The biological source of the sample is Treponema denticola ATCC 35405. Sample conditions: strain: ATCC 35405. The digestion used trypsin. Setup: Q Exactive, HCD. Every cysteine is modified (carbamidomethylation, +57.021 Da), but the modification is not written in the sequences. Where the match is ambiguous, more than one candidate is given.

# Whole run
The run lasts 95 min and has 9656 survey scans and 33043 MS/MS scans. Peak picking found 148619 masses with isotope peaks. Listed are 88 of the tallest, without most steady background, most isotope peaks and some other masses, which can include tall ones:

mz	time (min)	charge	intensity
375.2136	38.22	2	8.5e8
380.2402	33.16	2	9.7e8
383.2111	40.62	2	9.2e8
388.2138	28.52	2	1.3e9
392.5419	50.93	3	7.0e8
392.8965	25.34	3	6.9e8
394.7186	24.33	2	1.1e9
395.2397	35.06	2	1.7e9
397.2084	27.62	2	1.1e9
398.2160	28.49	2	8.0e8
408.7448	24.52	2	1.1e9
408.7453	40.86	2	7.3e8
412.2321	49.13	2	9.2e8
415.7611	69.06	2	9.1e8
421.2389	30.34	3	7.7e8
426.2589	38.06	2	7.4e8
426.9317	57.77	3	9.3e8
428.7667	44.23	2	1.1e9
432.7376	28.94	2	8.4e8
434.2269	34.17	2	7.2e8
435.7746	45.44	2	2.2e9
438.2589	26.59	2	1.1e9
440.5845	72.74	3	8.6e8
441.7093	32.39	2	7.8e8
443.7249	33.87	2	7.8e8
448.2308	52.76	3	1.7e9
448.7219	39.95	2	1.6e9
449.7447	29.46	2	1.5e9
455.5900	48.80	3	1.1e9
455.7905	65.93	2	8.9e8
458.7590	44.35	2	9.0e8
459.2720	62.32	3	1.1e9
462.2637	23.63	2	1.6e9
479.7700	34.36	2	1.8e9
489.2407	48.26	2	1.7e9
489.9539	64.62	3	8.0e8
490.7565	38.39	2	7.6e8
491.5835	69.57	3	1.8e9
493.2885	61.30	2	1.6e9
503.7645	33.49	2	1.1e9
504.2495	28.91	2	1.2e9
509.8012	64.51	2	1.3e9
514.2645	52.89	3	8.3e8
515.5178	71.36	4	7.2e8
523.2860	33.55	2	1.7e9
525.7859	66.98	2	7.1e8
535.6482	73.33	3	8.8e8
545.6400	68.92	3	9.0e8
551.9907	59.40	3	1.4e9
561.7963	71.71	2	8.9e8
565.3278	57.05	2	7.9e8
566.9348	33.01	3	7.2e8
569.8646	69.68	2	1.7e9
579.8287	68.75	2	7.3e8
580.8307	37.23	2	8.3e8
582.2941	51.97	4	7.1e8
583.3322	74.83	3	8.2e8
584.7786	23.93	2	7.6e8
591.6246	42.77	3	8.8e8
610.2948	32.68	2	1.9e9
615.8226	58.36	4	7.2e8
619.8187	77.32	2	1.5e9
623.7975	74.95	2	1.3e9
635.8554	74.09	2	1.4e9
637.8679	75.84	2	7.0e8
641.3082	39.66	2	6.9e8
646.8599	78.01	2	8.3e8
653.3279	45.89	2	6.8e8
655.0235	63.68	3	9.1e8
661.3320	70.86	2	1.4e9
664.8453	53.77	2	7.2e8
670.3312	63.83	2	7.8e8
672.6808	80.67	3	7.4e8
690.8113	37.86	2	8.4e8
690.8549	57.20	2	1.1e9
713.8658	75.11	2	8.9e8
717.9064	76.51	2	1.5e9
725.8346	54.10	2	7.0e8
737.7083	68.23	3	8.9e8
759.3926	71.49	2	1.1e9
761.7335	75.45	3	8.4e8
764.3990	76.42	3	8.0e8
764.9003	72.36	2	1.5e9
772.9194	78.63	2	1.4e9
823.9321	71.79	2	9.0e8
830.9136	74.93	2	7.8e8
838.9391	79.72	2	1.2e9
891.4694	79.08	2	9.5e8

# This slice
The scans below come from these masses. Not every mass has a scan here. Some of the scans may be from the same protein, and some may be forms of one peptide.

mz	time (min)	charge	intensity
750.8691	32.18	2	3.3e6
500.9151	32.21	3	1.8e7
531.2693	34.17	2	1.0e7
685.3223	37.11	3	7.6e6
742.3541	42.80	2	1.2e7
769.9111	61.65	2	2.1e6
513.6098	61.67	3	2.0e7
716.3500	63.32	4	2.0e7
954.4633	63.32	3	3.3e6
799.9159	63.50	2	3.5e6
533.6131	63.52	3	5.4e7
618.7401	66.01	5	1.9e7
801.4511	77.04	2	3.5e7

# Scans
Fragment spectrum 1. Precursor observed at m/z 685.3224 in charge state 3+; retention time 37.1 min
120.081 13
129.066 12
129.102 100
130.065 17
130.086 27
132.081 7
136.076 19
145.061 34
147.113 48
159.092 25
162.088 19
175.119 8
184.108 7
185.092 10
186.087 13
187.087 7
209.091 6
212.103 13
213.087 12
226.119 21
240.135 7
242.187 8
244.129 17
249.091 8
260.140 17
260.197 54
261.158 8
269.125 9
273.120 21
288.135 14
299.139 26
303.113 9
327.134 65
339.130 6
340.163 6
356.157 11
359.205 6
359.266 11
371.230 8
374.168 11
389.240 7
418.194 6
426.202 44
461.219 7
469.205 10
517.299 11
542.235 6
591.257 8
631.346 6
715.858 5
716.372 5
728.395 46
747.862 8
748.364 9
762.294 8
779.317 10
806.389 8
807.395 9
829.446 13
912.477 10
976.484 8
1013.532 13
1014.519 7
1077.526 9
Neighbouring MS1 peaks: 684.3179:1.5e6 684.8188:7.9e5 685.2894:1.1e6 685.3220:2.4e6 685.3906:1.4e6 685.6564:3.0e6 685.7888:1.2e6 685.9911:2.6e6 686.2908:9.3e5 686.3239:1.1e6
Sequence: SGQTWSSDKTM[Oxidation]TPNGAELK
Est. probability: 99%
Other possibilities: none close
Source protein: Uncharacterized protein (TDE_2708, Q73J68)
Marked peaks: y1-H2O = 129.10; y1-NH3 = 130.09; b2 = 145.06; y1 = 147.11; imm W = 159.09; y2-H2O = 242.19; y2 = 260.20; internal PNG = 269.13; b3 = 273.12; internal PNGA = 340.16; b4-H2O = 356.16; y3-H2O = 371.23; b4 = 374.17; y3 = 389.24; internal SSDK = 418.19; internal PNGAE = 469.21; y5 = 517.30; b5-H2O = 542.24; y6 = 631.35; y14-CH4SO²⁺ = 715.86; y7 = 728.40; y14²⁺ = 747.86; y14²⁺ M+1 = 748.36; y8 = 829.45; y9-CH4SO = 912.48; y9 = 976.48; y10-CH4SO = 1013.53; y10 = 1077.53

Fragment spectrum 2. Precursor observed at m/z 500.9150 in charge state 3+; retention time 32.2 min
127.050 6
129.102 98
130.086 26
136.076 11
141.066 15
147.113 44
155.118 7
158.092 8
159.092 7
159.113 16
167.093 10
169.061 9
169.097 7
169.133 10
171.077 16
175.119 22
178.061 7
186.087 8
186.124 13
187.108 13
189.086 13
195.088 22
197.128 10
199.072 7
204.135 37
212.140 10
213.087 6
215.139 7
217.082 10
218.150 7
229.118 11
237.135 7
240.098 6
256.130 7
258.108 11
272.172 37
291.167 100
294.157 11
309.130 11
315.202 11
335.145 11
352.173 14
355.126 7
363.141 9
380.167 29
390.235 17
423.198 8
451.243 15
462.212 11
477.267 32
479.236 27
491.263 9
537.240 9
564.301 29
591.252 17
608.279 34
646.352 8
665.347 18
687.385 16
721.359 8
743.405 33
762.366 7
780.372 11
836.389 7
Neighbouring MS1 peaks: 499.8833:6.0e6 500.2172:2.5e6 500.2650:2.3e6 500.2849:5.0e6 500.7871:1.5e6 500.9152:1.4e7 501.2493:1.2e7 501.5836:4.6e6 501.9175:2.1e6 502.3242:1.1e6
Sequence: ANGHVEIDTSSVSGK
Est. probability: 99%
Other possibilities: none close
Source protein: Uncharacterized protein (TDE_2708, Q73J68)
Marked peaks: y1-H2O = 129.10; y1-NH3 = 130.09; y1 = 147.11; a2 = 158.09; internal GH-CO = 167.09; b2-NH3 = 169.06; internal TS-H2O = 171.08; b2 = 186.09; y2-H2O = 186.12; y2-NH3 = 187.11; internal TS = 189.09; internal GH = 195.09; internal DT-H2O = 199.07; y2 = 204.14; internal DT = 217.08; internal VE = 229.12; internal HV = 237.14; y3 = 291.17; internal GHV = 294.16; internal NGH = 309.13; a4 = 352.17; b4-NH3 = 363.14; b4 = 380.17; y4 = 390.24; internal GHVE = 423.20; a5 = 451.24; b5-NH3 = 462.21; y5 = 477.27; b5 = 479.24; y6 = 564.30; b6-NH3 = 591.25; b6 = 608.28; y7 = 665.35; b7 = 721.36; y8-H2O = 762.37; y8 = 780.37; b8 = 836.39

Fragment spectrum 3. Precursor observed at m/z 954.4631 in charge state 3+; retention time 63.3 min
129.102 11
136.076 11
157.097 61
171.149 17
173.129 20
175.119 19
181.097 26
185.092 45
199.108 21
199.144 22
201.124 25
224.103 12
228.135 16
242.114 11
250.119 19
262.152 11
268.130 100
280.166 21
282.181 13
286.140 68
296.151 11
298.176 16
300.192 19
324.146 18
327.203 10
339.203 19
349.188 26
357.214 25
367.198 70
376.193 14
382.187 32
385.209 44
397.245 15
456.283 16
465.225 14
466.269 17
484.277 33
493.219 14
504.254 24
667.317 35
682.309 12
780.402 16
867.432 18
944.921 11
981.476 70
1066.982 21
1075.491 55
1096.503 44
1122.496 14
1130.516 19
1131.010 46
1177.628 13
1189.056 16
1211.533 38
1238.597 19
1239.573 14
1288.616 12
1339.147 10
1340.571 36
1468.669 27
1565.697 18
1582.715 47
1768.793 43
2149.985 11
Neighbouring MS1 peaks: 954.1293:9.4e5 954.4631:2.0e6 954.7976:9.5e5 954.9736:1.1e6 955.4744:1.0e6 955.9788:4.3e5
Sequence: SPTVVVQPFHWNKEDDNSLYQNSR isolated at M+1
Est. probability: 99%
Other possibilities: none close
Source protein: Uncharacterized protein (TDE_2708, Q73J68)
Marked peaks: imm Y = 136.08; a2 = 157.10; internal VV-CO = 171.15; internal TV-CO = 173.13; y1 = 175.12; internal PT-H2O = 181.10; b2 = 185.09; internal PT = 199.11; internal VV = 199.14; internal TV = 201.12; internal VQ = 228.14; y2 = 262.15; b3-H2O = 268.13; internal PTV-H2O = 280.17; internal TVV-H2O = 282.18; b3 = 286.14; internal HW-CO = 296.15; internal PTV = 298.18; internal TVV = 300.19; internal HW = 324.15; internal VVQ = 327.20; a4 = 357.21; b4-H2O = 367.20; y3 = 376.19; y6-NH3²⁺ = 382.19; b4 = 385.21; internal PTVV = 397.25; a5 = 456.28; b5-H2O = 466.27; b5 = 484.28; y4 = 504.25; y5 = 667.32; internal PFHWN = 682.31; y6 = 780.40; y7 = 867.43; y15-NH3²⁺ = 944.92; y8 = 981.48; y17-NH3²⁺ = 1066.98; y17²⁺ = 1075.49; y9 = 1096.50; y18-H2O²⁺ = 1130.52; y18-NH3²⁺ = 1131.01; y19²⁺ = 1189.06; y10 = 1211.53; y20²⁺ = 1238.60; y11 = 1340.57; y12 = 1468.67; y13-NH3 = 1565.70; y13 = 1582.72; y14 = 1768.79; y17 = 2149.99

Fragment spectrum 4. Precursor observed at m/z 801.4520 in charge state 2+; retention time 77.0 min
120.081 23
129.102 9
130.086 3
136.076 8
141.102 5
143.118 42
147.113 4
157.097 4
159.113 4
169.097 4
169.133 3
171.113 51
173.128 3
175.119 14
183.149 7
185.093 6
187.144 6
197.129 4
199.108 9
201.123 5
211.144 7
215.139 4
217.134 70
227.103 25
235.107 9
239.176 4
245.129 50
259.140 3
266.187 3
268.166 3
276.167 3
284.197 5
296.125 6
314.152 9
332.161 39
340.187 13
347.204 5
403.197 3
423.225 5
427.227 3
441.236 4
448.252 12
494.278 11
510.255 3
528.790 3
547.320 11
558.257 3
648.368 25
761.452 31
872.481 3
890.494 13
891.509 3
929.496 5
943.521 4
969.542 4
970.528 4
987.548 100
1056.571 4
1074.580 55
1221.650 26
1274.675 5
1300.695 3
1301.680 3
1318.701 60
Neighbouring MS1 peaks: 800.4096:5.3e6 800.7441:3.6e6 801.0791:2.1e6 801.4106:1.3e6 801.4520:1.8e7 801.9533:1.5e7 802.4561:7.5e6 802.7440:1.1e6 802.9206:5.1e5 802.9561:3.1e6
Sequence: AVLPFSPELTVTATR
Est. probability: 99%
Other possibilities: none close
Source protein: Uncharacterized protein (TDE_2708, Q73J68)
Marked peaks: imm F = 120.08; a2 = 143.12; internal SP-CO = 157.10; b2 = 171.11; internal TV-CO = 173.13; y1 = 175.12; internal LP-CO = 183.15; internal SP = 185.09; internal LT-CO = 187.14; internal LT-H2O = 197.13; internal PE-CO = 199.11; internal TV = 201.12; internal LP = 211.14; internal LT = 215.14; internal PF-CO = 217.13; internal PE = 227.10; internal FS = 235.11; internal PF = 245.13; y2-NH3 = 259.14; b3-H2O = 266.19; y2 = 276.17; b3 = 284.20; internal PFS-H2O = 314.15; internal PFS = 332.16; internal PEL = 340.19; y3 = 347.20; internal PELT = 441.24; y4 = 448.25; y9²⁺ = 494.28; y10-H2O²⁺ = 528.79; y5 = 547.32; internal PFSPE = 558.26; y6 = 648.37; y7 = 761.45; y8-H2O = 872.48; y8 = 890.49; y9-H2O = 969.54; y9-NH3 = 970.53; y9 = 987.55; y10-H2O = 1056.57; y10 = 1074.58; y11 = 1221.65; y12-H2O = 1300.70; y12-NH3 = 1301.68; y12 = 1318.70

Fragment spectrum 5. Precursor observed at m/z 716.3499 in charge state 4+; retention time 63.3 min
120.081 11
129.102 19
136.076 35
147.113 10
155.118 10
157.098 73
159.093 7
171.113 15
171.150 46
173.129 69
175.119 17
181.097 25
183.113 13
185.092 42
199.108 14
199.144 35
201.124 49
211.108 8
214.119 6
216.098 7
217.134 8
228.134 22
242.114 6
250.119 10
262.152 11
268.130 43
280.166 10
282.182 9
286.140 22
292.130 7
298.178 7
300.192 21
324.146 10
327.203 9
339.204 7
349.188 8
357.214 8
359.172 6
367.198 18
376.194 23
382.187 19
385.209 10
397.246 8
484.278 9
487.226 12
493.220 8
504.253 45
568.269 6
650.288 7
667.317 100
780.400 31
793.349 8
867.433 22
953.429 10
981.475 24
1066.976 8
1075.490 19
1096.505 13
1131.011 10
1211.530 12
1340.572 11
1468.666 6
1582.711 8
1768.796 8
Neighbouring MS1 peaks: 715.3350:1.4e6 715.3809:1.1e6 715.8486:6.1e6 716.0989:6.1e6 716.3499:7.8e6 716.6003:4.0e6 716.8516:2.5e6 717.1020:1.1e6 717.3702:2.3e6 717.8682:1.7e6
Sequence: SPTVVVQPFHWNKEDDNSLYQNSR isolated at M+2
Est. probability: 99%
Other possibilities: none close
Source protein: Uncharacterized protein (TDE_2708, Q73J68)
Marked peaks: imm F = 120.08; imm Y = 136.08; a2 = 157.10; imm W = 159.09; internal PT-CO = 171.11; internal VV-CO = 171.15; internal TV-CO = 173.13; y1 = 175.12; internal PT-H2O = 181.10; internal TV-H2O = 183.11; b2 = 185.09; internal PT = 199.11; internal VV = 199.14; internal TV = 201.12; internal VQ = 228.13; y2 = 262.15; b3-H2O = 268.13; internal PTV-H2O = 280.17; internal TVV-H2O = 282.18; b3 = 286.14; internal YQ = 292.13; internal PTV = 298.18; internal TVV = 300.19; internal HW = 324.15; internal VVQ = 327.20; a4 = 357.21; y3-NH3 = 359.17; b4-H2O = 367.20; y3 = 376.19; y6-NH3²⁺ = 382.19; b4 = 385.21; internal PTVV = 397.25; b5 = 484.28; y4-NH3 = 487.23; y4 = 504.25; internal PFHW = 568.27; y5-NH3 = 650.29; y5 = 667.32; y6 = 780.40; y7 = 867.43; y15²⁺ = 953.43; y8 = 981.48; y17-NH3²⁺ = 1066.98; y17²⁺ = 1075.49; y9 = 1096.51; y18-NH3²⁺ = 1131.01; y10 = 1211.53; y11 = 1340.57; y12 = 1468.67; y13 = 1582.71; y14 = 1768.80

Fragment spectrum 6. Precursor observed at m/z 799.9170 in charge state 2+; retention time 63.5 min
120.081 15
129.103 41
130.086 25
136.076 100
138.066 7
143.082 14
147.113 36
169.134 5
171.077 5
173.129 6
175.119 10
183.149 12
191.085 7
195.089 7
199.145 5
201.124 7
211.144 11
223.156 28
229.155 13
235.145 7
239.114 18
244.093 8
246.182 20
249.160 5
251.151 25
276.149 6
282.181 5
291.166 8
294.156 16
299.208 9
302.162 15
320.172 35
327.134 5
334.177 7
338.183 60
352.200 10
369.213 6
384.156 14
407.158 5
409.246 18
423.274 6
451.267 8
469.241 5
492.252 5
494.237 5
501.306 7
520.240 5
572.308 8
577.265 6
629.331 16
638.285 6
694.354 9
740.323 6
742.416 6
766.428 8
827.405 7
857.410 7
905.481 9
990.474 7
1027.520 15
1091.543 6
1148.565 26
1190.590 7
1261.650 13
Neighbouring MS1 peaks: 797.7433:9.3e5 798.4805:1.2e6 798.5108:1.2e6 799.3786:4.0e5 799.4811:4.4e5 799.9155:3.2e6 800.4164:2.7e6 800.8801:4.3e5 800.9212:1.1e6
Sequence: VTHLGADYLGYYVK
Est. probability: 99%
Other possibilities: none close
Source protein: Uncharacterized protein (TDE_2708, Q73J68)
Marked peaks: y1-H2O = 129.10; y1-NH3 = 130.09; imm Y = 136.08; y1 = 147.11; a2 = 173.13; b2 = 201.12; internal HL-CO = 223.16; y2-NH3 = 229.16; internal TH = 239.11; internal GAD = 244.09; y2 = 246.18; internal HL = 251.15; b3-H2O = 320.17; internal YY = 327.13; internal YLG = 334.18; b3 = 338.18; internal THL = 352.20; internal GYY = 384.16; internal GADY = 407.16; y3 = 409.25; a4 = 423.27; b4 = 451.27; y4 = 572.31; y5 = 629.33; b7 = 694.35; y6 = 742.42; b8 = 857.41; y7 = 905.48; b10 = 1027.52; y9 = 1091.54; y10 = 1148.57; b11 = 1190.59; y11 = 1261.65

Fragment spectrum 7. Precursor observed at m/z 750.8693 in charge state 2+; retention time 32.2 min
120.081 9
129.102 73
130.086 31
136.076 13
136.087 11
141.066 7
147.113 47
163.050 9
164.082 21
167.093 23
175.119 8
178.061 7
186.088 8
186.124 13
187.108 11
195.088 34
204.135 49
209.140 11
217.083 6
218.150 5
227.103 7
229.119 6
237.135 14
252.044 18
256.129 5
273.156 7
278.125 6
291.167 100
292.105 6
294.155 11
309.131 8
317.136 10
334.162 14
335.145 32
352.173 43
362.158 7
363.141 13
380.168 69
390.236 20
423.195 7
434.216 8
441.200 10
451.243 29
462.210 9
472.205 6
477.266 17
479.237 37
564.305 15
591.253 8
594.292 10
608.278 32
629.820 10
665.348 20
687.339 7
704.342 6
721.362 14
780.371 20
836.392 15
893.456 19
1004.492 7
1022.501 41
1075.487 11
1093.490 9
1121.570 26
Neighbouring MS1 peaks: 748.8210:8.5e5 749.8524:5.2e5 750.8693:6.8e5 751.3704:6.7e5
Same neutral mass as scan 2, in a different charge state and at about the same time. Shared peaks include scan 2's y1, y2, y3, y4, y5, y6, y7 and y8.
Sequence: ANGHVEIDTSSVSGK
Est. probability: 99%
Other possibilities: none close
Source protein: Uncharacterized protein (TDE_2708, Q73J68)
Marked peaks: y1-H2O = 129.10; y1-NH3 = 130.09; y1 = 147.11; internal GH-CO = 167.09; b2 = 186.09; y2-H2O = 186.12; y2-NH3 = 187.11; internal GH = 195.09; y2 = 204.14; internal HV-CO = 209.14; internal DT = 217.08; internal VE = 229.12; internal HV = 237.14; y3-H2O = 273.16; y3 = 291.17; internal GHV = 294.16; internal NGH = 309.13; a4 = 352.17; b4-H2O = 362.16; b4-NH3 = 363.14; b4 = 380.17; y4 = 390.24; a5 = 451.24; b5-NH3 = 462.21; y5 = 477.27; b5 = 479.24; y6 = 564.31; b6-NH3 = 591.25; b6 = 608.28; y12²⁺ = 629.82; y7 = 665.35; b7-NH3 = 704.34; b7 = 721.36; y8 = 780.37; b8 = 836.39; y9 = 893.46; y10-H2O = 1004.49; y10 = 1022.50; b11-H2O = 1093.49; y11 = 1121.57

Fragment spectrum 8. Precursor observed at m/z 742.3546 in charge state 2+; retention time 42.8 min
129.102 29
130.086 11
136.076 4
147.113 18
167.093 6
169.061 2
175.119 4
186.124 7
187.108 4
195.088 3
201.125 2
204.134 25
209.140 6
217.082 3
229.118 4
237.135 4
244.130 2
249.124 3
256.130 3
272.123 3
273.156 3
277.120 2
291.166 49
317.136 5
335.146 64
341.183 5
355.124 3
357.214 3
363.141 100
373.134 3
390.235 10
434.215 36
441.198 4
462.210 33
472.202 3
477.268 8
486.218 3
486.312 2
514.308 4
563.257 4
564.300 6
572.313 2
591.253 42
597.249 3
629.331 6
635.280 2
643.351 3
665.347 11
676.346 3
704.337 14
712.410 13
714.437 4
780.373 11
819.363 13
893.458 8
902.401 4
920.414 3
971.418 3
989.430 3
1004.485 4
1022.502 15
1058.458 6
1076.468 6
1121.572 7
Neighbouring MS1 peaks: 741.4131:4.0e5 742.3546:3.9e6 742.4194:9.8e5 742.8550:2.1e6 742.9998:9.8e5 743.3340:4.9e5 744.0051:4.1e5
Compared with scan 2, this peptide measures about 17.03 Da lighter. Recurring here: scan 2's y1, y2, y3, y4, y5, y6, y7 and y8. Moved by the same mass: scan 2's b2 to 169.06, b4 to 363.14, b5 to 462.21, b6 to 591.25, b7 to 704.34.
Sequence: AN[Ammonia-loss]GHVEIDTSSVSGK
Est. probability: 70%
Other possibilities: none close
Source protein: Uncharacterized protein (TDE_2708, Q73J68), if the peptide is right
Marked peaks: y1-H2O = 129.10; y1-NH3 = 130.09; y1 = 147.11; internal GH-CO = 167.09; b2 = 169.06; y2-H2O = 186.12; y2-NH3 = 187.11; internal GH = 195.09; internal VE-CO = 201.13; y2 = 204.13; internal HV-CO = 209.14; internal DT = 217.08; internal VE = 229.12; internal HV = 237.14; internal VSG = 244.13; y3-H2O = 273.16; y3 = 291.17; a4 = 335.15; b4 = 363.14; y4 = 390.24; a5 = 434.22; b5 = 462.21; y5 = 477.27; a6 = 563.26; y6 = 564.30; b6 = 591.25; y7 = 665.35; a7 = 676.35; b7 = 704.34; y8 = 780.37; b8 = 819.36; y9 = 893.46; b9-H2O = 902.40; b9 = 920.41; b10-H2O = 989.43; y10-H2O = 1004.49; y10 = 1022.50; b11-H2O = 1076.47; y11 = 1121.57

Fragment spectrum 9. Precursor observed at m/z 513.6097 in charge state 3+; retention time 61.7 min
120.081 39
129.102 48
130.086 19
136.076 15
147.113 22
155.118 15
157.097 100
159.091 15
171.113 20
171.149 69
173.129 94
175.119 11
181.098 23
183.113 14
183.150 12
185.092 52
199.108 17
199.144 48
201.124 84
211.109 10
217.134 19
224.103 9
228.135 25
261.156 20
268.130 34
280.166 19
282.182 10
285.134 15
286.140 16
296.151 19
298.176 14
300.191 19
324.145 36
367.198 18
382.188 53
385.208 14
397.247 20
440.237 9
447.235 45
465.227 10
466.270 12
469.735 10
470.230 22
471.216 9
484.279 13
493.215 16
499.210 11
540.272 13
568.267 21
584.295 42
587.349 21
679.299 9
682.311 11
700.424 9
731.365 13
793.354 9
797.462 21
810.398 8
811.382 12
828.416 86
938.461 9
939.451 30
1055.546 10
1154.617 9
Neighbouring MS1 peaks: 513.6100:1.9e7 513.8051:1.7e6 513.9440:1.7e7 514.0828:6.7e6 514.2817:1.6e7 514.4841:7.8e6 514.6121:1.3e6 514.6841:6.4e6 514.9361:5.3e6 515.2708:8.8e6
Sequence: SPTVVVQPFHWNK
Est. probability: 99%
Other possibilities: none close
Source protein: Uncharacterized protein (TDE_2708, Q73J68)
Marked peaks: imm F = 120.08; y1-H2O = 129.10; y1-NH3 = 130.09; y1 = 147.11; a2 = 157.10; imm W = 159.09; internal PT-CO = 171.11; internal VV-CO = 171.15; internal TV-CO = 173.13; internal PT-H2O = 181.10; internal TV-H2O = 183.11; b2 = 185.09; internal PT = 199.11; internal VV = 199.14; internal TV = 201.12; internal VQ = 228.14; y2 = 261.16; b3-H2O = 268.13; internal PTV-H2O = 280.17; internal TVV-H2O = 282.18; internal FH = 285.13; b3 = 286.14; internal HW-CO = 296.15; internal PTV = 298.18; internal TVV = 300.19; internal HW = 324.15; b4-H2O = 367.20; internal PFH = 382.19; b4 = 385.21; internal PTVV = 397.25; y3 = 447.24; b5-H2O = 466.27; y7-NH3²⁺ = 470.23; internal FHW = 471.22; b5 = 484.28; internal PFHW = 568.27; y4 = 584.30; internal PFHWN = 682.31; y5 = 731.37; y6-NH3 = 811.38; y6 = 828.42; y7-NH3 = 939.45; y8 = 1055.55; y9 = 1154.62

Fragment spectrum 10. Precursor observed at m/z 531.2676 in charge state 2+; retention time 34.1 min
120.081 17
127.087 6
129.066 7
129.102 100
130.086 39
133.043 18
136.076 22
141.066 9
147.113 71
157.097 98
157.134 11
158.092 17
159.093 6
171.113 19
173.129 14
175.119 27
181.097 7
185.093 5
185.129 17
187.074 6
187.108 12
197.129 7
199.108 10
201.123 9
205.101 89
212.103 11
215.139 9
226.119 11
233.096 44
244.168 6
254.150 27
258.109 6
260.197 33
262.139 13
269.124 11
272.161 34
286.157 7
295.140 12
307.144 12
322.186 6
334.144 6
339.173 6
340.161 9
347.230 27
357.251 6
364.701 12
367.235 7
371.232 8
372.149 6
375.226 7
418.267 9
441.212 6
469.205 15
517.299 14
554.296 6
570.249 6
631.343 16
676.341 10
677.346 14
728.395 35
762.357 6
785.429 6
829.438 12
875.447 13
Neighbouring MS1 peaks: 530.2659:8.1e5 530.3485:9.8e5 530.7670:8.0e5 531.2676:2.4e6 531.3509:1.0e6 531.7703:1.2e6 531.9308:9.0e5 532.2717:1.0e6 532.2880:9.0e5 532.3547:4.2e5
Relative to scan 1, this peptide measures about 992.42 Da lighter. Shared peaks include scan 1's y1, y2, y5, y6, y7 and y8.
Sequence: TMTPNGAELK
Est. probability: 99%
Other possibilities: none close
Source protein: Uncharacterized protein (TDE_2708, Q73J68)
Marked peaks: y1-H2O = 129.10; y1-NH3 = 130.09; y1 = 147.11; a2 = 205.10; b2 = 233.10; internal GAE = 258.11; y2 = 260.20; internal PNG = 269.12; b3 = 334.14; internal PNGA = 340.16; y7²⁺ = 364.70; y3-H2O = 371.23; internal NGAE = 372.15; internal PNGAE = 469.21; y5 = 517.30; y6 = 631.34; y7 = 728.40; y8 = 829.44

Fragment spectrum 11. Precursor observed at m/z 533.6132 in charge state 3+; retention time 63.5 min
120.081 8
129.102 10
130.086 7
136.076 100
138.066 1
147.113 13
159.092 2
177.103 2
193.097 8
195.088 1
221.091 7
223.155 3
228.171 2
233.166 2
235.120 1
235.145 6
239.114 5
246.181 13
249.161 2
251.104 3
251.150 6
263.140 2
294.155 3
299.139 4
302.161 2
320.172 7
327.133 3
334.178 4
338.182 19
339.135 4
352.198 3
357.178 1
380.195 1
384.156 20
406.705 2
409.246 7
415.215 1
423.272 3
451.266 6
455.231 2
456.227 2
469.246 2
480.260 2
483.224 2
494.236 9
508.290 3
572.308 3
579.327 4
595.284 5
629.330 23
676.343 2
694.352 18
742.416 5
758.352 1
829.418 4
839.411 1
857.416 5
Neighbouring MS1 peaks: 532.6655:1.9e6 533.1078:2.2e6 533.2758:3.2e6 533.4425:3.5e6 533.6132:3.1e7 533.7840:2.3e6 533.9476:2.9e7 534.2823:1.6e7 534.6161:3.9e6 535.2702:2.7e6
The same neutral mass as scan 6, in a different charge state and at about the same time. Shared peaks include that scan's b7, b8, y1, y2, y3, y4, y5 and y6.
Sequence: VTHLGADYLGYYVK
Est. probability: 99%
Other possibilities: none close
Source protein: Uncharacterized protein (TDE_2708, Q73J68)
Marked peaks: y1-H2O = 129.10; y1-NH3 = 130.09; imm Y = 136.08; y1 = 147.11; internal GY-CO = 193.10; internal GY = 221.09; internal HL-CO = 223.16; y2-H2O = 228.17; internal YV-CO = 235.15; internal TH = 239.11; y2 = 246.18; internal HL = 251.15; internal YV = 263.14; internal YY-CO = 299.14; b3-H2O = 320.17; internal YY = 327.13; internal YLG = 334.18; b3 = 338.18; internal THL = 352.20; internal LGAD = 357.18; internal GYY = 384.16; y3 = 409.25; a4 = 423.27; b4 = 451.27; internal GYYV = 483.22; b5 = 508.29; y4 = 572.31; b6 = 579.33; y5 = 629.33; b7-H2O = 676.34; b7 = 694.35; y6 = 742.42; a8 = 829.42; b8-H2O = 839.41; b8 = 857.42

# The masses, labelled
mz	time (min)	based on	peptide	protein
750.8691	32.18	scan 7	ANGHVEIDTSSVSGK	Uncharacterized protein (Q73J68)
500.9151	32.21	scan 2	ANGHVEIDTSSVSGK	Uncharacterized protein (Q73J68)
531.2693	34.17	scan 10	TMTPNGAELK	Uncharacterized protein (Q73J68)
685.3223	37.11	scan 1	SGQTWSSDKTM[Oxidation]TPNGAELK	Uncharacterized protein (Q73J68)
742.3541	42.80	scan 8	AN[Ammonia-loss]GHVEIDTSSVSGK (uncertain)	Uncharacterized protein (Q73J68), if the peptide is right
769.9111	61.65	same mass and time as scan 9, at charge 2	SPTVVVQPFHWNK	Uncharacterized protein (Q73J68)
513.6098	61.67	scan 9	SPTVVVQPFHWNK	Uncharacterized protein (Q73J68)
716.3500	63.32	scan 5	SPTVVVQPFHWNKEDDNSLYQNSR isolated at M+2	Uncharacterized protein (Q73J68)
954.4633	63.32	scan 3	SPTVVVQPFHWNKEDDNSLYQNSR isolated at M+1	Uncharacterized protein (Q73J68)
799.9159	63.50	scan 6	VTHLGADYLGYYVK	Uncharacterized protein (Q73J68)
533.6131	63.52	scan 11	VTHLGADYLGYYVK	Uncharacterized protein (Q73J68)
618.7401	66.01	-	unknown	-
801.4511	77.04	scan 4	AVLPFSPELTVTATR	Uncharacterized protein (Q73J68)

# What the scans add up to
- Scans 1, 2, 3, 4, 5, 6, 7, 9, 10 and 11: 7 peptides of Uncharacterized protein (TDE_2708, Q73J68). These scans cover residues 1307-1345 and 1363-1410 of its 2120 residues. Scan 8 may belong here too.